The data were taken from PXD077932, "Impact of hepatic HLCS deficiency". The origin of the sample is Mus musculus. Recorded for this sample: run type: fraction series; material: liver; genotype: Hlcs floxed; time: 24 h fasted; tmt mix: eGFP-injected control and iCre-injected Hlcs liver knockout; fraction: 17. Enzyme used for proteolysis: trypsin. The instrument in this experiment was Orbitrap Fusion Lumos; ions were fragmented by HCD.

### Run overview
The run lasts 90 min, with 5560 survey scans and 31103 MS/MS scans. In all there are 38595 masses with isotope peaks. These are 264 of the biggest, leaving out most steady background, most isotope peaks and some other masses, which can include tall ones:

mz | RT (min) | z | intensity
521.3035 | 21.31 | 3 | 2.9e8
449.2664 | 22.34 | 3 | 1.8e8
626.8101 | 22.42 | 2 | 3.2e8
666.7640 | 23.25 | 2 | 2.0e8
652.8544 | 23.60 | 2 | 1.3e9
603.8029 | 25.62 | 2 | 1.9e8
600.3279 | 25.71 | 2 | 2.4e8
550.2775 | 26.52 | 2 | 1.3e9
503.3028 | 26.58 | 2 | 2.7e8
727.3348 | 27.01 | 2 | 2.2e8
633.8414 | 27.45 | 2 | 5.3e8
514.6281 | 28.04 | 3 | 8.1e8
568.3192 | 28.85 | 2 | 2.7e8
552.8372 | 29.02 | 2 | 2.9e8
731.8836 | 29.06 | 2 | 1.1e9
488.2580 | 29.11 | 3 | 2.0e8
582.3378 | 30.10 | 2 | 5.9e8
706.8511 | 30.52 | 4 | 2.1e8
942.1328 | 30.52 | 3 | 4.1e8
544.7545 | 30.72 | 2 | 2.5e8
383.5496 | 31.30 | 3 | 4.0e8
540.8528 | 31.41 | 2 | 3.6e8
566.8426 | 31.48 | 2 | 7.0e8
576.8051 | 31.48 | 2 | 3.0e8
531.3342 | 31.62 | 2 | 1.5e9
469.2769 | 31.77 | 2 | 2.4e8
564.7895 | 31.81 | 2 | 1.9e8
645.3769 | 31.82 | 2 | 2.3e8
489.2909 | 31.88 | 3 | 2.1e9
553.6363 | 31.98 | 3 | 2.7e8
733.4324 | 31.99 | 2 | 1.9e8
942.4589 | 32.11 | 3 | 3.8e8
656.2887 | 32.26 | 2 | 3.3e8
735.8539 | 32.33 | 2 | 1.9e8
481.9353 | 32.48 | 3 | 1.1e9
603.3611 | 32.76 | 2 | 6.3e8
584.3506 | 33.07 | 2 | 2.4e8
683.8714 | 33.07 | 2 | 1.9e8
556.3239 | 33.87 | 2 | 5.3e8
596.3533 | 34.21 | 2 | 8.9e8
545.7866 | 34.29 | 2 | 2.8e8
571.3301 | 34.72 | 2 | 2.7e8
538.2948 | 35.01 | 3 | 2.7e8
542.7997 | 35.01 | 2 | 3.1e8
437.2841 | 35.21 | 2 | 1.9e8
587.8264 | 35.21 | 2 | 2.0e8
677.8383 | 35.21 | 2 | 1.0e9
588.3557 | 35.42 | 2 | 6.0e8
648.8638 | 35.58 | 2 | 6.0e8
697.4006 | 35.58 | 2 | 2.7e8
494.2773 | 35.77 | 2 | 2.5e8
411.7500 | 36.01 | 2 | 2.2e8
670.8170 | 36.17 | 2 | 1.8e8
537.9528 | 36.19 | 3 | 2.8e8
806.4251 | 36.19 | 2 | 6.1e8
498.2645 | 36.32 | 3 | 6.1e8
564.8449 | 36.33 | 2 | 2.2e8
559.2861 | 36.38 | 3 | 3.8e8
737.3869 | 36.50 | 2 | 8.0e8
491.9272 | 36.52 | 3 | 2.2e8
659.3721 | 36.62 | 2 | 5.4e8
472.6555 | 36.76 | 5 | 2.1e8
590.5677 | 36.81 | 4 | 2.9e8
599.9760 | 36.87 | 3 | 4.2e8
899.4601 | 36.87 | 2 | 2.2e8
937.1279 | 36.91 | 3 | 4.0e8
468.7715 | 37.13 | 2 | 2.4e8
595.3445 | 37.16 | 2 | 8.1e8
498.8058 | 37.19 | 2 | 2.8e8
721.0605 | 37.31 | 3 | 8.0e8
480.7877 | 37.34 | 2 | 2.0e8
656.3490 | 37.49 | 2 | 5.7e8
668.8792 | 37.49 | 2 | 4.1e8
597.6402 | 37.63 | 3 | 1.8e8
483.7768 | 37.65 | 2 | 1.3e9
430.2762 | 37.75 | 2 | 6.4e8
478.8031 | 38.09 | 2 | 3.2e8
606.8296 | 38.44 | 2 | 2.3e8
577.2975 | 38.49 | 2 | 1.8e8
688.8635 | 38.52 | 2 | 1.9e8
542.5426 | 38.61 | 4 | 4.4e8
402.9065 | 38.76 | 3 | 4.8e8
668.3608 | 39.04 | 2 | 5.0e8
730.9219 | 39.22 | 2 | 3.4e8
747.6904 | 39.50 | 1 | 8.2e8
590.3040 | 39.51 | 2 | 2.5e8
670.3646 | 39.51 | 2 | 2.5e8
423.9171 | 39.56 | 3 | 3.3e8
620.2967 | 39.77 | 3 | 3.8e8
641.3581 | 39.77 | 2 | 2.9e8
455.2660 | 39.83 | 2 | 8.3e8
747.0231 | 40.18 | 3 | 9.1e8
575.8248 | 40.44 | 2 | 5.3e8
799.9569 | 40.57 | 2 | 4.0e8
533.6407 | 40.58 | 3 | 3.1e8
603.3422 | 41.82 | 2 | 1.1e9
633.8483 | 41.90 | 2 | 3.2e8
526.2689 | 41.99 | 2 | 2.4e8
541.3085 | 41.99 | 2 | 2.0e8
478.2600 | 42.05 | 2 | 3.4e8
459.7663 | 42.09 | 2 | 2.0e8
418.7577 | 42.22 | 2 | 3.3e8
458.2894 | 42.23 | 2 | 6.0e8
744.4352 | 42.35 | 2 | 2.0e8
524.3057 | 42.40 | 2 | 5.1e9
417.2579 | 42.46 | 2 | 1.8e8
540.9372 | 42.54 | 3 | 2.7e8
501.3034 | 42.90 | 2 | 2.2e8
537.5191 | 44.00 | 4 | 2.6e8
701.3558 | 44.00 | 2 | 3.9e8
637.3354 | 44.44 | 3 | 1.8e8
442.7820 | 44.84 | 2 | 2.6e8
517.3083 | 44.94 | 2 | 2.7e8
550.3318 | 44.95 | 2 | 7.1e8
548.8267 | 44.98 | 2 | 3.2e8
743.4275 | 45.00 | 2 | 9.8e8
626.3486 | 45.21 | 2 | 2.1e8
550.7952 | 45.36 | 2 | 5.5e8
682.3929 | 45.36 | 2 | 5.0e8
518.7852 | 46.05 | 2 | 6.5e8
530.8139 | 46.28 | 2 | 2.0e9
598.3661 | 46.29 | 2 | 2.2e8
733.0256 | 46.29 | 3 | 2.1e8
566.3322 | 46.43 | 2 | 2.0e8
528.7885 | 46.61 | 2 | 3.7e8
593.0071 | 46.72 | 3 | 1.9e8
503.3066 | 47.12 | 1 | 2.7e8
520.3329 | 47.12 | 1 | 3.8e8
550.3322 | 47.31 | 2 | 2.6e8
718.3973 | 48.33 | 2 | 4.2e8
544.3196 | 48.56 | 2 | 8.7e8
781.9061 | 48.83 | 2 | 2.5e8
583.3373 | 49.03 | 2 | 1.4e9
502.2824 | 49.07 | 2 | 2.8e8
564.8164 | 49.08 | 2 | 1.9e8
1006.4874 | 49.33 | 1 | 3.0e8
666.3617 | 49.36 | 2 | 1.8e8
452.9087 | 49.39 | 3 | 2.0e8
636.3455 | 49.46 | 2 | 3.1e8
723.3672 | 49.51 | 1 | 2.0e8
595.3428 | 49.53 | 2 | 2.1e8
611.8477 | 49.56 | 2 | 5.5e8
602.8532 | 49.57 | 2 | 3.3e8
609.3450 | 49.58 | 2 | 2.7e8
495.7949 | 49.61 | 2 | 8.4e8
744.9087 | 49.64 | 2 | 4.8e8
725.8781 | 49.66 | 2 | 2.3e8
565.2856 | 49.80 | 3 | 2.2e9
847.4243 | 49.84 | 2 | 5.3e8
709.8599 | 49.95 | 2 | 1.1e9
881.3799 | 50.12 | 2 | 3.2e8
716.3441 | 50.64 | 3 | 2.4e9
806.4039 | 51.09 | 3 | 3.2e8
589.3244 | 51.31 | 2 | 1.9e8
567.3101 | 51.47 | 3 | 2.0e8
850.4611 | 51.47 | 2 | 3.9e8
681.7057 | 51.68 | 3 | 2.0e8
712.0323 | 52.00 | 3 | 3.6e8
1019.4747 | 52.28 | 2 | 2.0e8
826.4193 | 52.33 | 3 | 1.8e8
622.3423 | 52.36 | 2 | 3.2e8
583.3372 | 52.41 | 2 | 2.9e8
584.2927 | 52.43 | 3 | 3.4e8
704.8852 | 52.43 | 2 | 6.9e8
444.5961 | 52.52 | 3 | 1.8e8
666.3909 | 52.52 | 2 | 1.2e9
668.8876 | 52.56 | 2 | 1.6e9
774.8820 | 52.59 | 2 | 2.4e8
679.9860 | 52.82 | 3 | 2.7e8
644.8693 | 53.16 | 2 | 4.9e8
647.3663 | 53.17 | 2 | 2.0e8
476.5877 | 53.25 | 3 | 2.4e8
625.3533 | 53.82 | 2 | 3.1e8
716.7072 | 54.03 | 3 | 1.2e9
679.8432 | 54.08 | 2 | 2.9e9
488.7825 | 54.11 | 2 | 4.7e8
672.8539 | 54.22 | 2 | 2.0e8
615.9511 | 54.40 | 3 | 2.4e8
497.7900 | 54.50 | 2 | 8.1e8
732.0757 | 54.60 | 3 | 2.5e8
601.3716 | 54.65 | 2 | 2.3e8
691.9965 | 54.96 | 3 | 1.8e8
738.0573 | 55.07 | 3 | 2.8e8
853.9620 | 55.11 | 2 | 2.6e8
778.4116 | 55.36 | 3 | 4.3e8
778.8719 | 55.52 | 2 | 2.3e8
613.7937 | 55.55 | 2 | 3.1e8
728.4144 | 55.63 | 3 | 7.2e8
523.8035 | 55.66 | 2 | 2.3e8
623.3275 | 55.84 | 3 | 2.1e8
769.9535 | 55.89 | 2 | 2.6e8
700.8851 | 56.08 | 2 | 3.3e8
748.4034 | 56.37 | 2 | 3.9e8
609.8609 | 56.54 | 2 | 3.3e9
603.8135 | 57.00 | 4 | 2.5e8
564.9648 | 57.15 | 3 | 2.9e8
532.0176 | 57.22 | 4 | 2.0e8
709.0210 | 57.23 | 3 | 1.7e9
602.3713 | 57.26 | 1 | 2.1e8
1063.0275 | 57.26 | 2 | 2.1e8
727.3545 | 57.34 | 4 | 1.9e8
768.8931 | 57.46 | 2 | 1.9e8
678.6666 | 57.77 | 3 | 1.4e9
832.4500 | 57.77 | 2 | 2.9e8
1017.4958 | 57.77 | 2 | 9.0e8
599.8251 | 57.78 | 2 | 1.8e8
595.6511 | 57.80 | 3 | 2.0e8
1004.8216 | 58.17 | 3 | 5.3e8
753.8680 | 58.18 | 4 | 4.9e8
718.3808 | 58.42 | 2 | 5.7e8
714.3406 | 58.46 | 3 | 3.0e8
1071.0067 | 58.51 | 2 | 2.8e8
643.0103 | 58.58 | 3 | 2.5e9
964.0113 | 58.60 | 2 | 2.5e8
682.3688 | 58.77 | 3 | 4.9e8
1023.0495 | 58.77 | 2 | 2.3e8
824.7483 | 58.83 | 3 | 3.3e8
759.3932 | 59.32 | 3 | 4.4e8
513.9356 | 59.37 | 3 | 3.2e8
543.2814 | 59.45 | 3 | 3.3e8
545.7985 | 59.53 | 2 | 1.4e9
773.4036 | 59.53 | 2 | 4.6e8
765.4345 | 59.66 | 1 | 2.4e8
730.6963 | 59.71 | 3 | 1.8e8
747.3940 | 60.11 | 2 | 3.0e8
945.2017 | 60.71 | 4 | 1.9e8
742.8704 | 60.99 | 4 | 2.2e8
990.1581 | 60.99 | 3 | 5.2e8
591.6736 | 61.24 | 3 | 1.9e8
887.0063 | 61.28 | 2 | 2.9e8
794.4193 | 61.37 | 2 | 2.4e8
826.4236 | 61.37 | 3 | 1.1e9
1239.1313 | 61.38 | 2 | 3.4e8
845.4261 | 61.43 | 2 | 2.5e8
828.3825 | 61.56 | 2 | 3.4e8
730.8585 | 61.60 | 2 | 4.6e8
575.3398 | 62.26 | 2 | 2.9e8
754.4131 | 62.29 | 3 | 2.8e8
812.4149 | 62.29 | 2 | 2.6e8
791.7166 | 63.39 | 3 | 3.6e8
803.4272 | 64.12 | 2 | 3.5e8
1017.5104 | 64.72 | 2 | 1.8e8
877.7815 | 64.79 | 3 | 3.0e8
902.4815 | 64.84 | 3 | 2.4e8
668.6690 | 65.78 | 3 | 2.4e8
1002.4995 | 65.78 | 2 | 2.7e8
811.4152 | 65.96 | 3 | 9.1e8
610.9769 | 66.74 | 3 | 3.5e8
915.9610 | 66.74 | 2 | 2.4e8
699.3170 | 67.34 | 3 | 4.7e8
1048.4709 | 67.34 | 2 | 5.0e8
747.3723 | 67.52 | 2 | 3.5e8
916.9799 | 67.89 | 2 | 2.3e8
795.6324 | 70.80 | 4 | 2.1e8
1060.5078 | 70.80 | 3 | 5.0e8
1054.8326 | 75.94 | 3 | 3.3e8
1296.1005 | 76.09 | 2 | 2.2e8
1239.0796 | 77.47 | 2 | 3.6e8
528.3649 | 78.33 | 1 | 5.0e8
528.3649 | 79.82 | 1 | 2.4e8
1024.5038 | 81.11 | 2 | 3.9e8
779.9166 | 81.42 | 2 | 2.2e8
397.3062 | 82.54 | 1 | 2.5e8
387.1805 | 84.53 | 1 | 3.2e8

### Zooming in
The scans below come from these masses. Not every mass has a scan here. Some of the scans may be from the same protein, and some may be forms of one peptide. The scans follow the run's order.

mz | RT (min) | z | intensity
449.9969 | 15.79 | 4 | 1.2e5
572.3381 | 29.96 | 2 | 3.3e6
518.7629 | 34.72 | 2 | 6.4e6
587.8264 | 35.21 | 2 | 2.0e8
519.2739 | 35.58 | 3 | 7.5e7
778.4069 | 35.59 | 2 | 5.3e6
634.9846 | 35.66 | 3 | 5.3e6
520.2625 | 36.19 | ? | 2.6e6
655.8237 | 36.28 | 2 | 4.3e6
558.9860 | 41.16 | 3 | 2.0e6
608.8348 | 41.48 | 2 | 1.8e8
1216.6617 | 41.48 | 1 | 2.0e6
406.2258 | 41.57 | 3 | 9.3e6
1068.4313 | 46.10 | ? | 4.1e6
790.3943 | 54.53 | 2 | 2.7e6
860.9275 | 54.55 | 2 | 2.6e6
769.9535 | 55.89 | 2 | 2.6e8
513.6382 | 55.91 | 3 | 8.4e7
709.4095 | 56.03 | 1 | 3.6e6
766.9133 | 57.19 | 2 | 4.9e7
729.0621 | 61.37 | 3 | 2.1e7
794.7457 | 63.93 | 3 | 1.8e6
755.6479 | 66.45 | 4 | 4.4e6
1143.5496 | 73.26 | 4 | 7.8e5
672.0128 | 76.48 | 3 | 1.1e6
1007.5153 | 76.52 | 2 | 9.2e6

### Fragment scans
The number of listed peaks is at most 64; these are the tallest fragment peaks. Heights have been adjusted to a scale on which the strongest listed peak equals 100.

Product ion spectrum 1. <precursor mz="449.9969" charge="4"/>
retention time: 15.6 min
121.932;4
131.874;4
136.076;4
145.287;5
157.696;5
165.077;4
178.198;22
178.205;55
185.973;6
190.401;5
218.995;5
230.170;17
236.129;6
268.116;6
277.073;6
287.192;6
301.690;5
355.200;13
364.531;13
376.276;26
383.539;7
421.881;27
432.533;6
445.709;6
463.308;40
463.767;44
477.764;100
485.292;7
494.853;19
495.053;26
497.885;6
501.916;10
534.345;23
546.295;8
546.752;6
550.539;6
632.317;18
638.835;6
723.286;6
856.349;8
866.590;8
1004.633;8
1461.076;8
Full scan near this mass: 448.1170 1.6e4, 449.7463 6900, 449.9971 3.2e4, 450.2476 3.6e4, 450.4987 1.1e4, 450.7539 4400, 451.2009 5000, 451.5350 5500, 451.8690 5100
Leading candidate: [TMT6plex]-GPTSRPEHGDASK[TMT6plex]
ID confidence: confident, 99%
Other candidates: none
Protein: HCLS1-binding protein 3 (Hs1bp3, Q3TC93)
Assigned peaks: 376.276 is y1, 463.308 is y2, 534.345 is y3, 287.192 is b1, 485.292 is b3, 477.764 is b7²⁺, 546.295 is b8²⁺, 364.531 is b8³⁺, 383.539 is b9³⁺, 632.317 is b10²⁺, 421.881 is b10³⁺, 230.170 is intact tag

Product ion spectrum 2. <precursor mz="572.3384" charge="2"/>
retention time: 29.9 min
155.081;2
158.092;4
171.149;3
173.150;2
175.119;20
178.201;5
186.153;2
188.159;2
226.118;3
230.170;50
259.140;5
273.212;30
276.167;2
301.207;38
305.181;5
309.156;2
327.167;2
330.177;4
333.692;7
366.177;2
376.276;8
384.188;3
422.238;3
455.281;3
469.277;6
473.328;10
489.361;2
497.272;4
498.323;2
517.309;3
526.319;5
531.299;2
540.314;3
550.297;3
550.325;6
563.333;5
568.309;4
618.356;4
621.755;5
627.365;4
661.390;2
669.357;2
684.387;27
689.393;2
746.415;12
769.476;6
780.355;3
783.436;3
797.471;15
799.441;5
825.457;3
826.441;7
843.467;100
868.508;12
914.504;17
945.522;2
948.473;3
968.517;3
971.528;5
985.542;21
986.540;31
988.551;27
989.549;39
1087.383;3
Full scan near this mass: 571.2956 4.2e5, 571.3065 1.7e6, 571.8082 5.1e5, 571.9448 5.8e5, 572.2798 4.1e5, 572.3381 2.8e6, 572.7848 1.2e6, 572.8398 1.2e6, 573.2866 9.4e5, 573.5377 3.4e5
Leading candidate: [TMT6plex]-APGATGLATR
ID confidence: confident, 99%
Other candidates: none
Protein: HCLS1-binding protein 3 (Hs1bp3, Q3TC93)
Assigned peaks: 175.119 is y1, 276.167 is y2, 517.309 is y5, 618.356 is y6, 689.393 is y7, 746.415 is y8, 843.467 is y9, 422.238 is y9²⁺, 301.207 is b1, 455.281 is b3, 526.319 is b4, 627.365 is b5, 684.387 is b6, 797.471 is b7, 868.508 is b8, 158.092 is y1-NH3, 259.140 is y2-NH3, 330.177 is y3-NH3, 825.457 is y9-H2O, 826.441 is y9-NH3, 273.212 is a1, 498.323 is a4, 769.476 is a7, 563.333 is prec-H2O²⁺, 155.081 is int. PG, 226.118 is int. PGA, 327.167 is int. PGAT, 384.188 is int. PGATG, 497.272 is int. PGATGL, 230.170 is intact tag

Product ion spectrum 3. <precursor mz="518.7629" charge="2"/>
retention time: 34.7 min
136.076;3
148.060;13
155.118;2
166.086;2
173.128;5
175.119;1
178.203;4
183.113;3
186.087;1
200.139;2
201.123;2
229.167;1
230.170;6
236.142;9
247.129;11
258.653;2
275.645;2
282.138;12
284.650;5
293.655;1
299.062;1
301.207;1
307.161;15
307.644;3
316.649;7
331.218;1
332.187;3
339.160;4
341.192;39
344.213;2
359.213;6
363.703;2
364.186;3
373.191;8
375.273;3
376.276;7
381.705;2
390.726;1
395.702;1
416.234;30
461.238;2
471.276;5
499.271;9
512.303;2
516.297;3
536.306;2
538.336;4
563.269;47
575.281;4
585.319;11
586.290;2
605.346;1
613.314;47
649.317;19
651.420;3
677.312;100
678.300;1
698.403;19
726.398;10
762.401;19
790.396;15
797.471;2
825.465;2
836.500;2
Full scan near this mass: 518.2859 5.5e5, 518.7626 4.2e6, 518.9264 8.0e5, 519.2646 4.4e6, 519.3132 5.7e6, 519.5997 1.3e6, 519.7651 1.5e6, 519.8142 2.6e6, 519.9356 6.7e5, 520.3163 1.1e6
Leading candidate: [TMT6plex]-EGM[Oxidation]NIVE
ID confidence: confident, 99%
Other candidates: none
Protein: Peptidyl-prolyl cis-trans isomerase A (Ppia, P17742)
Assigned peaks: 148.060 is y1, 247.129 is y2, 359.213 is b1, 416.234 is b2, 563.269 is b3, 677.312 is b4, 790.396 is b5, 499.271 is b3-CH4SO, 613.314 is b4-CH4SO, 726.398 is b5-CH4SO, 825.465 is b6-CH4SO, 331.218 is a1, 649.317 is a4, 762.401 is a5, 230.170 is intact tag

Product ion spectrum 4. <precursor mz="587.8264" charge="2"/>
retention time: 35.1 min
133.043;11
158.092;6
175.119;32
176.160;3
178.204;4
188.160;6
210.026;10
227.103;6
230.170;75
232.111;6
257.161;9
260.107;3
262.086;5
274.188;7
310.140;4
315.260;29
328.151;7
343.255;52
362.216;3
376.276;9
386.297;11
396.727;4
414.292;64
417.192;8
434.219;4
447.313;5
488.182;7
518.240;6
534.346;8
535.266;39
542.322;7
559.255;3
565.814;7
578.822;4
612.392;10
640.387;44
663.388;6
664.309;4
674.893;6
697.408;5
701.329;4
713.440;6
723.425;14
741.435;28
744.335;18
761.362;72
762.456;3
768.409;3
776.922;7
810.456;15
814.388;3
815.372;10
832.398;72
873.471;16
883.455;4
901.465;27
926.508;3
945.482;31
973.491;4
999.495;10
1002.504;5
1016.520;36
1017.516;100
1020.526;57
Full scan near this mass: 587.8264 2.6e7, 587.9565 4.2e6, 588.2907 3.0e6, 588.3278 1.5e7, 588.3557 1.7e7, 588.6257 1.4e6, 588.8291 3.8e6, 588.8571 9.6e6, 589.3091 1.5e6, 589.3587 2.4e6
Leading candidate: [TMT6plex]-LAPETC[Carbamidomethyl]VR
ID confidence: confident, 99%
Other candidates: none
Protein: Peroxisomal bifunctional enzyme (Ehhadh, Q9DBM2)
Assigned peaks: 175.119 is y1, 274.188 is y2, 434.219 is y3, 535.266 is y4, 664.309 is y5, 761.362 is y6, 832.398 is y7, 343.255 is b1, 414.292 is b2, 640.387 is b4, 741.435 is b5, 901.465 is b6, 158.092 is y1-NH3, 257.161 is y2-NH3, 417.192 is y3-NH3, 518.240 is y4-NH3, 744.335 is y6-NH3, 814.388 is y7-H2O, 815.372 is y7-NH3, 723.425 is b5-H2O, 883.455 is b6-H2O, 315.260 is a1, 386.297 is a2, 612.392 is a4, 713.440 is a5, 873.471 is a6, 578.822 is prec-H2O²⁺, 227.103 is int. PE, 232.111 is int. C[Carbamidomethyl]V-CO, 260.107 is int. C[Carbamidomethyl]V, 262.086 is int. TC[Carbamidomethyl], 310.140 is int. PET-H2O, 328.151 is int. PET, 488.182 is int. PETC[Carbamidomethyl], 133.043 is imm(C(cam)), 230.170 is intact tag

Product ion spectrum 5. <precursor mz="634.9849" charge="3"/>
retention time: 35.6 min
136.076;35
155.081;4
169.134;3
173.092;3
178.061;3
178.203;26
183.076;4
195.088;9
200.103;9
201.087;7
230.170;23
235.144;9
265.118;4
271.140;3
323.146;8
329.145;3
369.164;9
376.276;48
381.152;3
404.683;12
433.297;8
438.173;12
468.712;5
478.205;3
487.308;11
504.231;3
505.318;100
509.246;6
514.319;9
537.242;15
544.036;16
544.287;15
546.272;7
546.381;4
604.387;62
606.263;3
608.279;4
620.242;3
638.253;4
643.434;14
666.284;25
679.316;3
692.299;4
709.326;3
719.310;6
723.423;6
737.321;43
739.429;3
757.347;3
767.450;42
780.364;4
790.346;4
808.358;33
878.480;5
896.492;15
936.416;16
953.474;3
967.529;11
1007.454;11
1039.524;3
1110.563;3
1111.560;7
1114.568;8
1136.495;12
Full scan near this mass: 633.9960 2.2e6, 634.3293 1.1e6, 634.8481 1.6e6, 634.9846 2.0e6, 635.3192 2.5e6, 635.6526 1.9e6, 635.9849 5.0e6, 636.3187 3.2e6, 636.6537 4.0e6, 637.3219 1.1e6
Leading candidate: GHQDVEAAQAEYVEK[TMT6plex]
ID confidence: confident, 99%
Other candidates: none
Protein: Propionyl-CoA carboxylase beta chain, mitochondrial (Pccb, Q99MN9)
Assigned peaks: 376.276 is y1, 505.318 is y2, 604.387 is y3, 767.450 is y4, 896.492 is y5, 967.529 is y6, 195.088 is b2, 323.146 is b3, 438.173 is b4, 537.242 is b5, 666.284 is b6, 737.321 is b7, 369.164 is b7²⁺, 808.358 is b8, 404.683 is b8²⁺, 936.416 is b9, 468.712 is b9²⁺, 1007.454 is b10, 504.231 is b10²⁺, 1136.495 is b11, 487.308 is y2-H2O, 878.480 is y5-H2O, 719.310 is b7-H2O, 790.346 is b8-H2O, 509.246 is a5, 709.326 is a7, 780.364 is a8, 173.092 is int. EA-CO, 183.076 is int. EA-H2O, 200.103 is int. AQ, 201.087 is int. EA, 271.140 is int. AAQ, 329.145 is int. QAE, 381.152 is int. HQD, 136.076 is imm(Y), 230.170 is intact tag

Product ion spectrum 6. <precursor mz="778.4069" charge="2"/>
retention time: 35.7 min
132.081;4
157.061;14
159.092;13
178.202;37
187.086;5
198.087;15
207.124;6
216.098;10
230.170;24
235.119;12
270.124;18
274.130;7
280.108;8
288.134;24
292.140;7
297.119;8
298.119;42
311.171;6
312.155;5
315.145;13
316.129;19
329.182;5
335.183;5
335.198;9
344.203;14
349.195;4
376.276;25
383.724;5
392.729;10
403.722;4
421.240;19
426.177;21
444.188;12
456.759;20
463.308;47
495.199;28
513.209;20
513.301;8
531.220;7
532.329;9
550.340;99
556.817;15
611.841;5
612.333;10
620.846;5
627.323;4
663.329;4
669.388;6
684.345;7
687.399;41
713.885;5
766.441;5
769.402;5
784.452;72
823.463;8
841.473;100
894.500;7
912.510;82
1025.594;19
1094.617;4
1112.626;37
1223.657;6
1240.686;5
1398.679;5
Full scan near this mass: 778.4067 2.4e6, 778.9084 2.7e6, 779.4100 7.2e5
Leading candidate: EWQSLAGPHSSK[TMT6plex]
ID confidence: confident, 99%
Other candidates: none
Protein: Peroxisomal bifunctional enzyme (Ehhadh, Q9DBM2)
Assigned peaks: 376.276 is y1, 463.308 is y2, 550.340 is y3, 687.399 is y4, 784.452 is y5, 841.473 is y6, 421.240 is y6²⁺, 912.510 is y7, 456.759 is y7²⁺, 1025.594 is y8, 513.301 is y8²⁺, 1112.626 is y9, 556.817 is y9²⁺, 1240.686 is y10, 620.846 is y10²⁺, 713.885 is y11²⁺, 316.129 is b2, 444.188 is b3, 531.220 is b4, 532.329 is y3-H2O, 669.388 is y4-H2O, 766.441 is y5-H2O, 823.463 is y6-H2O, 894.500 is y7-H2O, 1094.617 is y9-H2O, 1223.657 is y10-NH3, 611.841 is y10-H2O²⁺, 612.333 is y10-NH3²⁺, 298.119 is b2-H2O, 426.177 is b3-H2O, 513.209 is b4-H2O, 288.134 is a2, 769.402 is prec-H2O²⁺, 198.087 is int. QS-H2O, 207.124 is int. PH-CO, 216.098 is int. QS, 235.119 is int. PH, 292.140 is int. GPH, 311.171 is int. QSL-H2O, 315.145 is int. WQ, 329.182 is int. QSL, 159.092 is imm(W), 230.170 is intact tag

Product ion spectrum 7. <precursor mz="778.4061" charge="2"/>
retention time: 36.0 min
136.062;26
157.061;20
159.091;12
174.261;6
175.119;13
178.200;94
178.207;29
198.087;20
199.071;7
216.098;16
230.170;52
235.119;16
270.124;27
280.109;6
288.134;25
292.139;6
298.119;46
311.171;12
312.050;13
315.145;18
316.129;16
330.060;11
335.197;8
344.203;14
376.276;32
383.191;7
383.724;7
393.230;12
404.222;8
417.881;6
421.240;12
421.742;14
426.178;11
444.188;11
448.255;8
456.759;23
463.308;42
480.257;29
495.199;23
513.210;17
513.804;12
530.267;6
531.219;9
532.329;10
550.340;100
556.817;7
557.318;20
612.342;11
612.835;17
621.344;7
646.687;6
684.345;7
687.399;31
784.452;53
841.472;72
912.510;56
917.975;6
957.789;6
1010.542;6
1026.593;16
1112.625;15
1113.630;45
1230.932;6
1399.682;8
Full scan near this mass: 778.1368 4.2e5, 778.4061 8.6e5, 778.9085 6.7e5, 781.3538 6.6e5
The same precursor as scan 6 and at about the same time. The peaks in common include scan 6's y4, y5, y6, y6²⁺, y7, y7²⁺, y9 and y9²⁺.
Leading candidate: EWQSLAGPHSSK[TMT6plex]
ID confidence: confident, 99%
Other candidates: none
Protein: Peroxisomal bifunctional enzyme (Ehhadh, Q9DBM2)
Assigned peaks: 376.276 is y1, 463.308 is y2, 550.340 is y3, 687.399 is y4, 784.452 is y5, 841.472 is y6, 421.240 is y6²⁺, 912.510 is y7, 456.759 is y7²⁺, 1112.625 is y9, 556.817 is y9²⁺, 316.129 is b2, 444.188 is b3, 531.219 is b4, 532.329 is y3-H2O, 298.119 is b2-H2O, 426.178 is b3-H2O, 513.210 is b4-H2O, 288.134 is a2, 198.087 is int. QS-H2O, 216.098 is int. QS, 235.119 is int. PH, 292.139 is int. GPH, 315.145 is int. WQ, 159.091 is imm(W), 230.170 is intact tag

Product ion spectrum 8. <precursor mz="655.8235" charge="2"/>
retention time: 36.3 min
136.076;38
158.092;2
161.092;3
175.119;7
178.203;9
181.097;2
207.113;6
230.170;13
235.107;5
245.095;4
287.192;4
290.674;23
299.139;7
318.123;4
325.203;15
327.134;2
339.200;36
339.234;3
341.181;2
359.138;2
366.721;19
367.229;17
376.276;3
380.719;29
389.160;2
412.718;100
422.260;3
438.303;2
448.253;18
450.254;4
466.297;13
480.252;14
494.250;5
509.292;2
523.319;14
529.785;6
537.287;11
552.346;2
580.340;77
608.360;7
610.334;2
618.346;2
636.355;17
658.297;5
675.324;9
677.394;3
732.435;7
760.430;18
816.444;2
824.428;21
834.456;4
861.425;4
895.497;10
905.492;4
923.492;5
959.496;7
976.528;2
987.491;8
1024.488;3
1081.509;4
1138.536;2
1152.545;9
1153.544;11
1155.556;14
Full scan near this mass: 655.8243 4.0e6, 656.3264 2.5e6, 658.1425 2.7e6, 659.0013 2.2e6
Leading candidate: [TMT6plex]-HVGGPM[Oxidation]YYAA
ID confidence: confident, 99%
Other candidates: none
Protein: Peroxisomal bifunctional enzyme (Ehhadh, Q9DBM2)
Assigned peaks: 161.092 is y2, 367.229 is b1, 466.297 is b2, 523.319 is b3, 580.340 is b4, 677.394 is b5, 339.200 is b5²⁺, 824.428 is b6, 412.718 is b6²⁺, 987.491 is b7, 494.250 is b7²⁺, 760.430 is b6-CH4SO, 923.492 is b7-CH4SO, 339.234 is a1, 438.303 is a2, 552.346 is a4, 959.496 is a7, 207.113 is int. YA-CO, 235.107 is int. YA, 245.095 is int. PM[Oxidation], 299.139 is int. YY-CO, 327.134 is int. YY, 359.138 is int. GGPM[Oxidation], 136.076 is imm(Y), 230.170 is intact tag

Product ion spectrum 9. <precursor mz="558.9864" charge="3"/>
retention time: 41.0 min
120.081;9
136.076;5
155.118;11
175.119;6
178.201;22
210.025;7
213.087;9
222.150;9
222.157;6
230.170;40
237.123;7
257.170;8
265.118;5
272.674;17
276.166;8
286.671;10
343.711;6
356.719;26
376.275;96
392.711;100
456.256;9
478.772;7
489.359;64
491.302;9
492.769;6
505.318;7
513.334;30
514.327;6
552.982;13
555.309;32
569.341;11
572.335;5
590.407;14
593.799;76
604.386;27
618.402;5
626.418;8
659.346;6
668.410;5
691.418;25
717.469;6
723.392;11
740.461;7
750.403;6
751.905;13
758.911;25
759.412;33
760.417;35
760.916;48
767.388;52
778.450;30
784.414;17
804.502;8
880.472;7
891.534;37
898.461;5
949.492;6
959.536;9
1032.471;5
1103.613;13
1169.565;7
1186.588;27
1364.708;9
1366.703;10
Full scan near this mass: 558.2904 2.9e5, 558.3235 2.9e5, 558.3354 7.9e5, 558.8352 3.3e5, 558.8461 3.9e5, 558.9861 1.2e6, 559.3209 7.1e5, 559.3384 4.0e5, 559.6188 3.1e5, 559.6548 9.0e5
Leading candidate: [TMT6plex]-GREPDLSSDIK[TMT6plex]
ID confidence: confident, 99%
Other candidates: none
Protein: Major urinary protein 11 (Mup11, P04938) (or a close relative)
Assigned peaks: 376.275 is y1, 489.359 is y2, 604.386 is y3, 691.418 is y4, 778.450 is y5, 891.534 is y6, 1103.613 is y8, 222.150 is b2²⁺, 572.335 is b3, 286.671 is b3²⁺, 784.414 is b5, 392.711 is b5²⁺, 492.769 is b7²⁺, 1186.588 is b9, 593.799 is b9²⁺, 555.309 is b3-NH3, 767.388 is b5-NH3, 880.472 is b6-NH3, 1169.565 is b9-NH3, 552.982 is prec-H2O³⁺, 213.087 is int. PD, 230.170 is intact tag

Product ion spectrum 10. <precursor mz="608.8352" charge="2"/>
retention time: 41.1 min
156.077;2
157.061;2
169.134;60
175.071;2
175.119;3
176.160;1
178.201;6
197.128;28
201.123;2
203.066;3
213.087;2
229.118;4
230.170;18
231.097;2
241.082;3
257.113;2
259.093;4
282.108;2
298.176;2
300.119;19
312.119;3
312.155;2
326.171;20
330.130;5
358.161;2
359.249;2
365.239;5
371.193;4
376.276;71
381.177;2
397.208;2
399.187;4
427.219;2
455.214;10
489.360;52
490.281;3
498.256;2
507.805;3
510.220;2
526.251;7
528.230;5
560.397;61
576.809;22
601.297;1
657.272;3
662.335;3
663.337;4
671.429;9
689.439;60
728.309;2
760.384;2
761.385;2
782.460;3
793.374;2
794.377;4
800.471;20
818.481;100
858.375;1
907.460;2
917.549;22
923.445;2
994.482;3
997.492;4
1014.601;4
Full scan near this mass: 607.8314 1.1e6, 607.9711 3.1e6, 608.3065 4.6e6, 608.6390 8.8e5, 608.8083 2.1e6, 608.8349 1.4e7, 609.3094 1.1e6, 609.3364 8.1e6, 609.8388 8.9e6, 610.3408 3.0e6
Leading candidate: SDPVEEAIK[TMT6plex]
ID confidence: confident, 99%
Other candidates: none
Protein: Peroxisomal bifunctional enzyme (Ehhadh, Q9DBM2)
Assigned peaks: 376.276 is y1, 489.360 is y2, 560.397 is y3, 689.439 is y4, 818.481 is y5, 917.549 is y6, 1014.601 is y7, 507.805 is y7²⁺, 203.066 is b2, 300.119 is b3, 399.187 is b4, 528.230 is b5, 657.272 is b6, 728.309 is b7, 359.249 is y1-NH3, 671.429 is y4-H2O, 800.471 is y5-H2O, 282.108 is b3-H2O, 381.177 is b4-H2O, 510.220 is b5-H2O, 175.071 is a2, 371.193 is a4, 169.134 is int. PV-CO, 197.128 is int. PV, 201.123 is int. VE-CO, 213.087 is int. DP, 229.118 is int. VE, 231.097 is int. EE-CO, 241.082 is int. EE-H2O, 259.093 is int. EE, 312.119 is int. EEA-H2O, 312.155 is int. DPV, 326.171 is int. PVE, 330.130 is int. EEA, 358.161 is int. VEE, 455.214 is int. PVEE, 526.251 is int. PVEEA, 230.170 is intact tag

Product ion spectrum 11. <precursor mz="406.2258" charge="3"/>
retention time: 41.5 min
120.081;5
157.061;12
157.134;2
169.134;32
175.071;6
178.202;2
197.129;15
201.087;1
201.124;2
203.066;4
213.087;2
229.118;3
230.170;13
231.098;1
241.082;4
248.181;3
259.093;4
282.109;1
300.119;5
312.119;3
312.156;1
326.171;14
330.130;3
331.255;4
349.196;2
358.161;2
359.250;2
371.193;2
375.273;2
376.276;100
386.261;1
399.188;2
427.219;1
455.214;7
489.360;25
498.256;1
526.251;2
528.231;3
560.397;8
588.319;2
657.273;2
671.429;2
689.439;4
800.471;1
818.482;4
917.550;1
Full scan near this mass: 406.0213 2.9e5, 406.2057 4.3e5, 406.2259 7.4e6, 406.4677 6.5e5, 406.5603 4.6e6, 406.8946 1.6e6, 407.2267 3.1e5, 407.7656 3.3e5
The same neutral mass as scan 10, at another charge and at about the same time. Shared peaks include scan 10's b5, b6, y1, y2, y3, y4, y5 and y6.
Leading candidate: SDPVEEAIK[TMT6plex]
ID confidence: confident, 99%
Other candidates: none
Protein: Peroxisomal bifunctional enzyme (Ehhadh, Q9DBM2)
Assigned peaks: 376.276 is y1, 489.360 is y2, 560.397 is y3, 689.439 is y4, 818.482 is y5, 917.550 is y6, 203.066 is b2, 300.119 is b3, 399.188 is b4, 528.231 is b5, 657.273 is b6, 359.250 is y1-NH3, 671.429 is y4-H2O, 800.471 is y5-H2O, 282.109 is b3-H2O, 175.071 is a2, 371.193 is a4, 169.134 is int. PV-CO, 197.129 is int. PV, 201.087 is int. EA, 201.124 is int. VE-CO, 213.087 is int. DP, 229.118 is int. VE, 231.098 is int. EE-CO, 241.082 is int. EE-H2O, 259.093 is int. EE, 312.119 is int. EEA-H2O, 312.156 is int. DPV, 326.171 is int. PVE, 330.130 is int. EEA, 358.161 is int. VEE, 455.214 is int. PVEE, 526.251 is int. PVEEA, 230.170 is intact tag

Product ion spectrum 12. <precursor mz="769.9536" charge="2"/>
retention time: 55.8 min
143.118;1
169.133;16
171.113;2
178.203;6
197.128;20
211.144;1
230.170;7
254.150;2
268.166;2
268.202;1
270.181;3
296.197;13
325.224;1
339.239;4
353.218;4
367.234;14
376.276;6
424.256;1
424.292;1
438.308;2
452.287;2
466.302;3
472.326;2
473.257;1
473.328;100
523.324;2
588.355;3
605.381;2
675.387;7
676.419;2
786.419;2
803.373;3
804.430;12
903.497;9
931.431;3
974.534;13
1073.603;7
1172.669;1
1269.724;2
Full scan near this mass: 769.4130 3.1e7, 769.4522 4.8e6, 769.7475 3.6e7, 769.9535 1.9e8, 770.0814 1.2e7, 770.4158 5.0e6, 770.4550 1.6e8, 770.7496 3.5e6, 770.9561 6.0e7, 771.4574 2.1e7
Leading candidate: VGIPVVAVESDPK[TMT6plex]
ID confidence: confident, 99%
Other candidates: none
Protein: Peroxisomal bifunctional enzyme (Ehhadh, Q9DBM2)
Assigned peaks: 376.276 is y1, 473.328 is y2, 588.355 is y3, 675.387 is y4, 804.430 is y5, 903.497 is y6, 974.534 is y7, 1073.603 is y8, 1172.669 is y9, 1269.724 is y10, 270.181 is b3, 367.234 is b4, 466.302 is b5, 786.419 is y5-H2O, 339.239 is a4, 438.308 is a5, 143.118 is int. GI-CO, 169.133 is int. PV-CO, 171.113 is int. GI, 197.128 is int. PV, 211.144 is int. IP, 268.166 is int. GIP, 296.197 is int. PVV, 230.170 is intact tag

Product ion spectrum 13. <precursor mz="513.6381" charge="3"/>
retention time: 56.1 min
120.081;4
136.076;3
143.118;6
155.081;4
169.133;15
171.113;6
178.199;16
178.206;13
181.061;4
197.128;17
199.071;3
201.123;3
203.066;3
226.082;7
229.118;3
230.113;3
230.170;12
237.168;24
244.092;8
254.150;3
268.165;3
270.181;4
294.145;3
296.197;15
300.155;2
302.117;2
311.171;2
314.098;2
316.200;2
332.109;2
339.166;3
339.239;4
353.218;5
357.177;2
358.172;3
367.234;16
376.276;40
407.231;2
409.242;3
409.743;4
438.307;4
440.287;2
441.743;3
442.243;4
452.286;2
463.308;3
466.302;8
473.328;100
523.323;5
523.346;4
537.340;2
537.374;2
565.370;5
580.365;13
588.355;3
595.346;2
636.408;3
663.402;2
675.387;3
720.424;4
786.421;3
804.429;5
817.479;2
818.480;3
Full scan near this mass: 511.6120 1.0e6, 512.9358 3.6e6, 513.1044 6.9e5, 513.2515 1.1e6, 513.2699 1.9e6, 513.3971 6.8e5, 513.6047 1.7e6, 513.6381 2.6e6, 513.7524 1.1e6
The same neutral mass as scan 12, at another charge and at about the same time. Shared peaks include that scan's b3, b4, b5, y1, y2, y3, y4 and y5.
Leading candidate: VGIPVVAVESDPK[TMT6plex]
ID confidence: confident, 99%
Other candidates: none
Protein: Peroxisomal bifunctional enzyme (Ehhadh, Q9DBM2)
Assigned peaks: 376.276 is y1, 473.328 is y2, 237.168 is y2²⁺, 588.355 is y3, 675.387 is y4, 804.429 is y5, 720.424 is y12²⁺, 270.181 is b3, 367.234 is b4, 466.302 is b5, 565.370 is b6, 636.408 is b7, 786.421 is y5-H2O, 339.239 is a4, 438.307 is a5, 537.374 is a6, 143.118 is int. GI-CO, 169.133 is int. PV-CO, 171.113 is int. GI, 197.128 is int. PV, 201.123 is int. VE-CO, 203.066 is int. SD, 229.118 is int. VE, 268.165 is int. GIP, 296.197 is int. PVV, 300.155 is int. AVE, 314.098 is int. ESD-H2O, 332.109 is int. ESD, 595.346 is int. PVVAVE, 230.170 is intact tag

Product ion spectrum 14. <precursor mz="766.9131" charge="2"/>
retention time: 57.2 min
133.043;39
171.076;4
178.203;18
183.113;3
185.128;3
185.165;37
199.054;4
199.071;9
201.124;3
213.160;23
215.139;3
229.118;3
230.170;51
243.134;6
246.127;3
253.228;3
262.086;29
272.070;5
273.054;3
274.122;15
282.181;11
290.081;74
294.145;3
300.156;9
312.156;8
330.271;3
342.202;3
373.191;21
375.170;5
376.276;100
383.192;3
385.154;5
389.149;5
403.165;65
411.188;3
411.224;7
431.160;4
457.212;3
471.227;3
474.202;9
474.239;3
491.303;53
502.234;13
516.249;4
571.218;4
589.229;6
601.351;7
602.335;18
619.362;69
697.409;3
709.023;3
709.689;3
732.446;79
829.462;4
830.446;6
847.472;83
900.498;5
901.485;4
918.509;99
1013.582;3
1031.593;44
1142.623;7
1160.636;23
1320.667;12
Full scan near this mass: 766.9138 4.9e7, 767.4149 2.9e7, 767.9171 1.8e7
Leading candidate: VLC[Carbamidomethyl]ELADLQDK[TMT6plex]
ID confidence: confident, 99%
Other candidates: none
Protein: T-complex protein 1 subunit alpha (Tcp1, P11983)
Assigned peaks: 376.276 is y1, 491.303 is y2, 619.362 is y3, 732.446 is y4, 847.472 is y5, 918.509 is y6, 1031.593 is y7, 1160.636 is y8, 1320.667 is y9, 213.160 is b2, 373.191 is b3, 502.234 is b4, 601.351 is y3-H2O, 602.335 is y3-NH3, 829.462 is y5-H2O, 830.446 is y5-NH3, 900.498 is y6-H2O, 901.485 is y6-NH3, 1013.582 is y7-H2O, 1142.623 is y8-H2O, 185.165 is a2, 474.239 is a4, 185.128 is int. LA, 201.124 is int. DL-CO, 215.139 is int. EL-CO, 229.118 is int. DL, 243.134 is int. EL, 246.127 is int. LC[Carbamidomethyl]-CO, 262.086 is int. C[Carbamidomethyl]E-CO, 272.070 is int. C[Carbamidomethyl]E-H2O, 274.122 is int. LC[Carbamidomethyl], 290.081 is int. C[Carbamidomethyl]E, 300.156 is int. LAD, 385.154 is int. LC[Carbamidomethyl]E-H2O, 403.165 is int. LC[Carbamidomethyl]E, 474.202 is int. C[Carbamidomethyl]ELA, 516.249 is int. LC[Carbamidomethyl]EL, 133.043 is imm(C(cam)), 230.170 is intact tag

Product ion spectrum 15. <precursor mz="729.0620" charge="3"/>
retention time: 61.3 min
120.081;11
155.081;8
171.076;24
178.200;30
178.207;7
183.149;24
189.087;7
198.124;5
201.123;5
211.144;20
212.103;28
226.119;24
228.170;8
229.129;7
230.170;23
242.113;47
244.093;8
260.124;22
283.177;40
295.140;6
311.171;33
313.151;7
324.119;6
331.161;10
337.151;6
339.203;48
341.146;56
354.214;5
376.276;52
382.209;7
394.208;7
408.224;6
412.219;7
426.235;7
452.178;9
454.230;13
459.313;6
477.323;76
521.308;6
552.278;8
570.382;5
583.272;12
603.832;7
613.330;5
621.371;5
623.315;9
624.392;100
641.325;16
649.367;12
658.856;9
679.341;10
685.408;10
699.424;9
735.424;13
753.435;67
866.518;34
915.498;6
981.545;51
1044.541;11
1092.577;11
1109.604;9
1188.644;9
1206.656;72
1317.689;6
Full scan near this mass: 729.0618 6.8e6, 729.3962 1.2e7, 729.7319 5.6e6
Leading candidate: TSAAPGGVPLQPQDLEFTK[TMT6plex]
ID confidence: confident, 99%
Other candidates: none
Protein: Cytochrome b-c1 complex subunit 2, mitochondrial (Uqcrc2, Q9DB77)
Assigned peaks: 376.276 is y1, 477.323 is y2, 624.392 is y3, 753.435 is y4, 866.518 is y5, 981.545 is y6, 1109.604 is y7, 1206.656 is y8, 603.832 is y8²⁺, 189.087 is b2, 260.124 is b3, 331.161 is b4, 641.325 is b8, 459.313 is y2-H2O, 735.424 is y4-H2O, 1092.577 is y7-NH3, 1188.644 is y8-H2O, 1317.689 is y9-NH3, 658.856 is y9-H2O²⁺, 171.076 is b2-H2O, 242.113 is b3-H2O, 313.151 is b4-H2O, 623.315 is b8-H2O, 613.330 is a8, 155.081 is int. PG, 183.149 is int. PL-CO, 198.124 is int. QP-CO, 211.144 is int. PL, 212.103 is int. PGG, 226.119 is int. QP, 244.093 is int. QD, 311.171 is int. PGGV, 339.203 is int. PLQ, 341.146 is int. PQD, 408.224 is int. PGGVP, 454.230 is int. PQDL, 521.308 is int. PGGVPL, 583.272 is int. PQDLE, 679.341 is int. PLQPQD, 120.081 is imm(F), 230.170 is intact tag

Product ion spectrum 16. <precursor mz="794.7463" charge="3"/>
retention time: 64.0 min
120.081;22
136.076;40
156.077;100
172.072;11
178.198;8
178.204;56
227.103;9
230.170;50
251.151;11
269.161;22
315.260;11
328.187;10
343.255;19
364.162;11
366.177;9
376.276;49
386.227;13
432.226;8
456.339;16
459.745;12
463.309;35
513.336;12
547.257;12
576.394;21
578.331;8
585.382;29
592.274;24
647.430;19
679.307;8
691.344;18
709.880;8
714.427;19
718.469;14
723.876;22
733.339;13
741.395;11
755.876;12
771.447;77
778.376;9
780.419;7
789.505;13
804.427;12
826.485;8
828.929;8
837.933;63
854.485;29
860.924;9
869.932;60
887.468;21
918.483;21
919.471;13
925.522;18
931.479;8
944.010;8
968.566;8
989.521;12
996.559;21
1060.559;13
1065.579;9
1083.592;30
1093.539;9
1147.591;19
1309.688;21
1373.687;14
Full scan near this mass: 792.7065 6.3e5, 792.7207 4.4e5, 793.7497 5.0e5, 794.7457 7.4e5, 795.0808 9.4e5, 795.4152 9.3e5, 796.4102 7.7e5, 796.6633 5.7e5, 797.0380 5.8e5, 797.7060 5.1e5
Leading candidate: [TMT6plex]-ILEEGM[Oxidation]AASPEHIDVIYLH
ID confidence: confident, 99%
Other candidates: none
Protein: Peroxisomal bifunctional enzyme (Ehhadh, Q9DBM2)
Assigned peaks: 156.077 is y1, 269.161 is y2, 432.226 is y3, 343.255 is b1, 456.339 is b2, 585.382 is b3, 714.427 is b4, 771.447 is b5, 918.483 is b6, 989.521 is b7, 1060.559 is b8, 1147.591 is b9, 1373.687 is b11, 755.876 is b12²⁺, 869.932 is b14²⁺, 919.471 is b15²⁺, 251.151 is y2-H2O, 741.395 is y6-H2O, 854.485 is y7-H2O, 723.876 is y13-H2O²⁺, 925.522 is b7-CH4SO, 996.559 is b8-CH4SO, 1083.592 is b9-CH4SO, 1309.688 is b11-CH4SO, 860.924 is b14-H2O²⁺, 315.260 is a1, 227.103 is int. PE, 328.187 is int. IDV, 364.162 is int. PEH, 366.177 is int. HID, 592.274 is int. PEHID, 691.344 is int. PEHIDV, 136.076 is imm(Y), 230.170 is intact tag

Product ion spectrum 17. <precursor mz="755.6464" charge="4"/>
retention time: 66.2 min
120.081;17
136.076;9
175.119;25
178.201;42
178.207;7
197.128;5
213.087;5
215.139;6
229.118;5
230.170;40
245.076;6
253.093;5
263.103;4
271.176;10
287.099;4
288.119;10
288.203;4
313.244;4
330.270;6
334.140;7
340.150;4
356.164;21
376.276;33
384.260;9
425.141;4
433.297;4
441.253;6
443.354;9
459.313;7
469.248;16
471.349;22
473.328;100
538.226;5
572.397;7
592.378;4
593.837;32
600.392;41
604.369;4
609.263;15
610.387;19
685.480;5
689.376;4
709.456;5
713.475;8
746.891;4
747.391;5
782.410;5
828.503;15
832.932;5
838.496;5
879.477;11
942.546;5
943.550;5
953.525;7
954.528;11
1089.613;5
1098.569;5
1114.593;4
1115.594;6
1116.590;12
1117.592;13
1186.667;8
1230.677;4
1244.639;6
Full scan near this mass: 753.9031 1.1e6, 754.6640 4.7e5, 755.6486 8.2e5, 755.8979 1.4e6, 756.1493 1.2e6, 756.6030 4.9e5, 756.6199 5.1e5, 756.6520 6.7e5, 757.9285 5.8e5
Leading candidate: K[TMT6plex]IEIDNGDELTADFLYDEVHPK[TMT6plex]
ID confidence: confident, 98%
Other candidates: none
Protein: Twinfilin-1 (Twf1, Q91YR1)
Assigned peaks: 376.276 is y1, 473.328 is y2, 610.387 is y3, 709.456 is y4, 838.496 is y5, 953.525 is y6, 1116.590 is y7, 471.349 is b2, 600.392 is b3, 713.475 is b4, 828.503 is b5, 942.546 is b6, 1114.593 is b8, 592.378 is y3-H2O, 1098.569 is y7-H2O, 330.270 is a1, 443.354 is a2, 572.397 is a3, 685.480 is a4, 197.128 is int. LT-H2O, 215.139 is int. LT, 229.118 is int. ID, 245.076 is int. DE, 263.103 is int. DF, 287.099 is int. DNG, 288.119 is int. TAD, 334.140 is int. ADF, 120.081 is imm(F), 136.076 is imm(Y), 230.170 is intact tag, 943.550 is b6 13C, 1115.594 is b8 13C, 1117.592 is y7 13C

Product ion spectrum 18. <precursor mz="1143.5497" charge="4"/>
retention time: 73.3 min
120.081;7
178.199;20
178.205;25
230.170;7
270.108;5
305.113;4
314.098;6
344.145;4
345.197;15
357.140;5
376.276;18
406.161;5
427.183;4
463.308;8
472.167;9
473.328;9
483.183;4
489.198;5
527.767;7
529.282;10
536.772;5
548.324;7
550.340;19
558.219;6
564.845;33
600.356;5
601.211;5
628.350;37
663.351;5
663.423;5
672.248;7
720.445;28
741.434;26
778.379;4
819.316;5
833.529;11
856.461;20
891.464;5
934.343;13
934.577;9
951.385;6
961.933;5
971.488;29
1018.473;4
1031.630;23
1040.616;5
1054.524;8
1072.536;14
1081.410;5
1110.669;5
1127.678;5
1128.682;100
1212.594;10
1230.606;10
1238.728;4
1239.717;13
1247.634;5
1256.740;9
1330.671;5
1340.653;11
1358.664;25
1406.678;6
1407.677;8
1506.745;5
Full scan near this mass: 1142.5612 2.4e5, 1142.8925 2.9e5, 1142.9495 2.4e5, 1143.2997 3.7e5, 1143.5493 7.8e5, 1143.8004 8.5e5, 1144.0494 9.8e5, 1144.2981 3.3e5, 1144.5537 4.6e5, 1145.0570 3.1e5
Leading candidate: [TMT6plex]-DPSVLDDTASQPGDSDEAFDFFEQQDEVQPPTLGLSSK[TMT6plex] isolated at M+1
ID confidence: confident, 98%
Other candidates: none
Protein: HCLS1-binding protein 3 (Hs1bp3, Q3TC93)
Assigned peaks: 376.276 is y1, 463.308 is y2, 550.340 is y3, 663.423 is y4, 720.445 is y5, 833.529 is y6, 934.577 is y7, 1031.630 is y8, 1128.682 is y9, 564.845 is y9²⁺, 1256.740 is y10, 345.197 is b1, 529.282 is b3, 628.350 is b4, 741.434 is b5, 856.461 is b6, 971.488 is b7, 1072.536 is b8, 1230.606 is b10, 1358.664 is b11, 1110.669 is y9-H2O, 1238.728 is y10-H2O, 1239.717 is y10-NH3, 1054.524 is b8-H2O, 1212.594 is b10-H2O, 1340.653 is b11-H2O, 600.356 is a4, 1330.671 is a11, 270.108 is int. PGD, 344.145 is int. LDD, 357.140 is int. PGDS, 472.167 is int. PGDSD, 601.211 is int. PGDSDE, 120.081 is imm(F), 230.170 is intact tag

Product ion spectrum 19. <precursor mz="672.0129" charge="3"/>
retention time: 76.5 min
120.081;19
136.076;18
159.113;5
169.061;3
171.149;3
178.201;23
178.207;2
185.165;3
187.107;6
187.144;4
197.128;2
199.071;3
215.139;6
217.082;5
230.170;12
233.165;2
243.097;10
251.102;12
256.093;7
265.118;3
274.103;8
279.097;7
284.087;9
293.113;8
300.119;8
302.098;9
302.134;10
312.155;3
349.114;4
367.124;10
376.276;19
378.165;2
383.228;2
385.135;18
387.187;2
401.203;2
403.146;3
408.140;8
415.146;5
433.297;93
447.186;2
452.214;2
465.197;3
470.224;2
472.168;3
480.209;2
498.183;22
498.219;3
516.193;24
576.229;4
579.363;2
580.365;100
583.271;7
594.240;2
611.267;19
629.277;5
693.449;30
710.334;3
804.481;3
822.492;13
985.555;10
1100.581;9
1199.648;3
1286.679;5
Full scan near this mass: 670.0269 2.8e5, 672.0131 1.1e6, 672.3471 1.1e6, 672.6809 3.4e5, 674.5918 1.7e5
Leading candidate: [Acetyl]-AEGDTLVSVDYEIFGK[TMT6plex]
ID confidence: confident, 99%
Other candidates: none
Protein: Acylphosphatase-1 (Acyp1, P56376)
Assigned peaks: 376.276 is y1, 433.297 is y2, 580.365 is y3, 693.449 is y4, 822.492 is y5, 985.555 is y6, 1100.581 is y7, 1199.648 is y8, 1286.679 is y9, 243.097 is b2, 300.119 is b3, 415.146 is b4, 516.193 is b5, 629.277 is b6, 804.481 is y5-H2O, 498.183 is b5-H2O, 611.267 is b6-H2O, 710.334 is b7-H2O, 159.113 is int. VS-CO, 187.107 is int. VS, 187.144 is int. TL-CO, 197.128 is int. TL-H2O, 199.071 is int. DT-H2O, 215.139 is int. TL, 217.082 is int. DT, 251.102 is int. DY-CO, 256.093 is int. GDT-H2O, 265.118 is int. YE-CO, 274.103 is int. GDT, 279.097 is int. DY, 284.087 is int. EGD-H2O, 293.113 is int. YE, 302.098 is int. EGD, 302.134 is int. SVD, 378.165 is int. VDY, 387.187 is int. GDTL, 401.203 is int. VSVD, 403.146 is int. EGDT, 408.140 is int. DYE, 465.197 is int. SVDY, 120.081 is imm(F), 136.076 is imm(Y), 230.170 is intact tag

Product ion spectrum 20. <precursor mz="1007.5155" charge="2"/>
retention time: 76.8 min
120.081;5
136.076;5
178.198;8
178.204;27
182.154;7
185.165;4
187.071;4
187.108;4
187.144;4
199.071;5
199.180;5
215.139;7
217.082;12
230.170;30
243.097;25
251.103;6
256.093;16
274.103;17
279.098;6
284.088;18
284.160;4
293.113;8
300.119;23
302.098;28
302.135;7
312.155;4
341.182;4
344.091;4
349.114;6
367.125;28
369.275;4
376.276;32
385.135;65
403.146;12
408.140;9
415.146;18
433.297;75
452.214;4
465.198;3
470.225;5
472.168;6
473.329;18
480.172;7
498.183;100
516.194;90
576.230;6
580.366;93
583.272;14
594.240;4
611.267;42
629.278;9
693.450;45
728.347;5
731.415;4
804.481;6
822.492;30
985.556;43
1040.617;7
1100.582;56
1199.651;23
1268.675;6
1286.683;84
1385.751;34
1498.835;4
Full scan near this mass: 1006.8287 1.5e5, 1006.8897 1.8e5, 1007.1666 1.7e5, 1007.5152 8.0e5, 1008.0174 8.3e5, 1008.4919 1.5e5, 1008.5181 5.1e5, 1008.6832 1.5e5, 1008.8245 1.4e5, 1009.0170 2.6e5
The same neutral mass as scan 19, at another charge and at about the same time. Shared peaks include scan 19's y2, y3, y4, y5, y6, y7, y8 and y9.
Leading candidate: [Acetyl]-AEGDTLVSVDYEIFGK[TMT6plex]
ID confidence: confident, 99%
Other candidates: none
Protein: Acylphosphatase-1 (Acyp1, P56376)
Assigned peaks: 376.276 is y1, 433.297 is y2, 580.366 is y3, 693.450 is y4, 822.492 is y5, 985.556 is y6, 1100.582 is y7, 1199.651 is y8, 1286.683 is y9, 1385.751 is y10, 1498.835 is y11, 243.097 is b2, 300.119 is b3, 415.146 is b4, 516.194 is b5, 629.278 is b6, 728.347 is b7, 804.481 is y5-H2O, 1268.675 is y9-H2O, 498.183 is b5-H2O, 611.267 is b6-H2O, 187.071 is int. EG, 187.108 is int. VS, 187.144 is int. TL-CO, 199.071 is int. DT-H2O, 215.139 is int. TL, 217.082 is int. DT, 251.103 is int. DY-CO, 256.093 is int. GDT-H2O, 274.103 is int. GDT, 279.098 is int. DY, 284.088 is int. EGD-H2O, 293.113 is int. YE, 302.098 is int. EGD, 302.135 is int. SVD, 403.146 is int. EGDT, 408.140 is int. DYE, 465.198 is int. SVDY, 120.081 is imm(F), 136.076 is imm(Y), 230.170 is intact tag

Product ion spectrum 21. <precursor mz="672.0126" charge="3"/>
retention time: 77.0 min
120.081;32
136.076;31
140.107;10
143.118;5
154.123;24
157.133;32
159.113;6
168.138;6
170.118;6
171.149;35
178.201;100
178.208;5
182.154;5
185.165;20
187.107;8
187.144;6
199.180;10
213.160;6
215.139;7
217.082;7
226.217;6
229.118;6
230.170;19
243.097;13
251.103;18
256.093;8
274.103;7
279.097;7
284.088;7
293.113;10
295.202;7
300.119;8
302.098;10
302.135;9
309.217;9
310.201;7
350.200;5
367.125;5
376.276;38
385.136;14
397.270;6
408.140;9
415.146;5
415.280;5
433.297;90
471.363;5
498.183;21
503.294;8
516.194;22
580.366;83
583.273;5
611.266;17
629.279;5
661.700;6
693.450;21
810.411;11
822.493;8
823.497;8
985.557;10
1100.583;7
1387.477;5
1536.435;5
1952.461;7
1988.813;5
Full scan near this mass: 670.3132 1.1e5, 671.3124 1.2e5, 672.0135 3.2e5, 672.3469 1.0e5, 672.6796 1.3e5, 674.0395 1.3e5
The same neutral mass as scan 20, in a different charge state and at about the same time. The peaks in common include scan 20's b6, y1, y2, y3, y4, y5, y6 and y7.
Leading candidate: [Acetyl]-AEGDTLVSVDYEIFGK[TMT6plex]
ID confidence: confident, 99%
Other candidates: none
Protein: Acylphosphatase-1 (Acyp1, P56376)
Assigned peaks: 376.276 is y1, 433.297 is y2, 580.366 is y3, 693.450 is y4, 822.493 is y5, 985.557 is y6, 1100.583 is y7, 243.097 is b2, 300.119 is b3, 415.146 is b4, 516.194 is b5, 629.279 is b6, 498.183 is b5-H2O, 611.266 is b6-H2O, 159.113 is int. VS-CO, 185.165 is int. LV-CO, 187.107 is int. VS, 187.144 is int. TL-CO, 213.160 is int. LV, 215.139 is int. TL, 217.082 is int. DT, 251.103 is int. DY-CO, 256.093 is int. GDT-H2O, 274.103 is int. GDT, 279.097 is int. DY, 284.088 is int. EGD-H2O, 293.113 is int. YE, 302.098 is int. EGD, 302.135 is int. SVD, 408.140 is int. DYE, 120.081 is imm(F), 136.076 is imm(Y), 230.170 is intact tag, 823.497 is y5 13C

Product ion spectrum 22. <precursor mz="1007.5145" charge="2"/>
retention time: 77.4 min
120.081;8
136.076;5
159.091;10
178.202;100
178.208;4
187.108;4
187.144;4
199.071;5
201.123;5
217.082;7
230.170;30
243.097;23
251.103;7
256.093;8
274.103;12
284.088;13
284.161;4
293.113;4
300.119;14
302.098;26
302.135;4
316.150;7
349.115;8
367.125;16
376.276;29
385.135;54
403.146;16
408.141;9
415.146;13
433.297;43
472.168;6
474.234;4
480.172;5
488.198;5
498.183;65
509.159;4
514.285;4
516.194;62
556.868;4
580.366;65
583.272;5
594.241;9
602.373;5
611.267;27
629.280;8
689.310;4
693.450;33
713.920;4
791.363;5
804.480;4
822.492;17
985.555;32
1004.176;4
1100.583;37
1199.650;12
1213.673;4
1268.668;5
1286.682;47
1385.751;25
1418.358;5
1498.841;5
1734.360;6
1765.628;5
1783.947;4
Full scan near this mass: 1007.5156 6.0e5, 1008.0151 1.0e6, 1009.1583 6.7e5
Same neutral mass as scan 21, at another charge and at about the same time. Shared peaks include scan 21's b6, y1, y2, y3, y4, y5, y6 and y7.
Leading candidate: [Acetyl]-AEGDTLVSVDYEIFGK[TMT6plex]
ID confidence: confident, 99%
Other candidates: none
Protein: Acylphosphatase-1 (Acyp1, P56376)
Assigned peaks: 376.276 is y1, 433.297 is y2, 580.366 is y3, 693.450 is y4, 822.492 is y5, 985.555 is y6, 1100.583 is y7, 1199.650 is y8, 1286.682 is y9, 1385.751 is y10, 1498.841 is y11, 243.097 is b2, 300.119 is b3, 415.146 is b4, 516.194 is b5, 629.280 is b6, 804.480 is y5-H2O, 1268.668 is y9-H2O, 498.183 is b5-H2O, 611.267 is b6-H2O, 488.198 is a5, 187.108 is int. VS, 199.071 is int. DT-H2O, 217.082 is int. DT, 256.093 is int. GDT-H2O, 274.103 is int. GDT, 284.088 is int. EGD-H2O, 293.113 is int. YE, 302.098 is int. EGD, 302.135 is int. SVD, 403.146 is int. EGDT, 408.141 is int. DYE, 120.081 is imm(F), 136.076 is imm(Y), 230.170 is intact tag

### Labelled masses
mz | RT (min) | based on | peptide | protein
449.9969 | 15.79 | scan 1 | [TMT6plex]-GPTSRPEHGDASK[TMT6plex] | Hs1bp3
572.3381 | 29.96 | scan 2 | [TMT6plex]-APGATGLATR | Hs1bp3
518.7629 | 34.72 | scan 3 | [TMT6plex]-EGM[Oxidation]NIVE | Ppia
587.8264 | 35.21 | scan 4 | [TMT6plex]-LAPETC[Carbamidomethyl]VR | Ehhadh
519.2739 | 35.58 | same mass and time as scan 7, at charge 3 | EWQSLAGPHSSK[TMT6plex] | Ehhadh
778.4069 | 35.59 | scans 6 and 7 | EWQSLAGPHSSK[TMT6plex] | Ehhadh
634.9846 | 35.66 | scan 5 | GHQDVEAAQAEYVEK[TMT6plex] | Pccb
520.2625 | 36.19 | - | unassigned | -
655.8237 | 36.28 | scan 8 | [TMT6plex]-HVGGPM[Oxidation]YYAA | Ehhadh
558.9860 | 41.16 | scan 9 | [TMT6plex]-GREPDLSSDIK[TMT6plex] | Mup11 (or a close relative)
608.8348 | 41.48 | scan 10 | SDPVEEAIK[TMT6plex] | Ehhadh
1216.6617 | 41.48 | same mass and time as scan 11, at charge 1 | SDPVEEAIK[TMT6plex] | Ehhadh
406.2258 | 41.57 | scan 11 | SDPVEEAIK[TMT6plex] | Ehhadh
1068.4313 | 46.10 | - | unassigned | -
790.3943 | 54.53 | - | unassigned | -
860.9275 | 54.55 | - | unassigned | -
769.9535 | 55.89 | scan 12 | VGIPVVAVESDPK[TMT6plex] | Ehhadh
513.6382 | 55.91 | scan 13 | VGIPVVAVESDPK[TMT6plex] | Ehhadh
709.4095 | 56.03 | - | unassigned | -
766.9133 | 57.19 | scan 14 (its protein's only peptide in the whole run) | VLC[Carbamidomethyl]ELADLQDK[TMT6plex] | Tcp1 (rests on one peptide)
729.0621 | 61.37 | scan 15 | TSAAPGGVPLQPQDLEFTK[TMT6plex] | Uqcrc2
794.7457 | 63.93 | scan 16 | [TMT6plex]-ILEEGM[Oxidation]AASPEHIDVIYLH | Ehhadh
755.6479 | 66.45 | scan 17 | K[TMT6plex]IEIDNGDELTADFLYDEVHPK[TMT6plex] | Twf1
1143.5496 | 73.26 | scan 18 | [TMT6plex]-DPSVLDDTASQPGDSDEAFDFFEQQDEVQPPTLGLSSK[TMT6plex] isolated at M+1 | Hs1bp3
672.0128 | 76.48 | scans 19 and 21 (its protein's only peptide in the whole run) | [Acetyl]-AEGDTLVSVDYEIFGK[TMT6plex] | Acyp1 (rests on one peptide)
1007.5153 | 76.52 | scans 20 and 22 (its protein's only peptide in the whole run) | [Acetyl]-AEGDTLVSVDYEIFGK[TMT6plex] | Acyp1 (rests on one peptide)

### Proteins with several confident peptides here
- Scans 1, 2 and 18: 3 peptides of HCLS1-binding protein 3 (Hs1bp3, Q3TC93). These scans cover residues 139-186 and 295-307 of its 395 residues.
- Scans 4, 6, 7, 8, 10, 11, 12, 13 and 16: 6 peptides of Peroxisomal bifunctional enzyme (Ehhadh, Q9DBM2). These scans cover residues 173-181, 226-233, 317-329, 629-647, 654-663 and 706-717 of its 718 residues.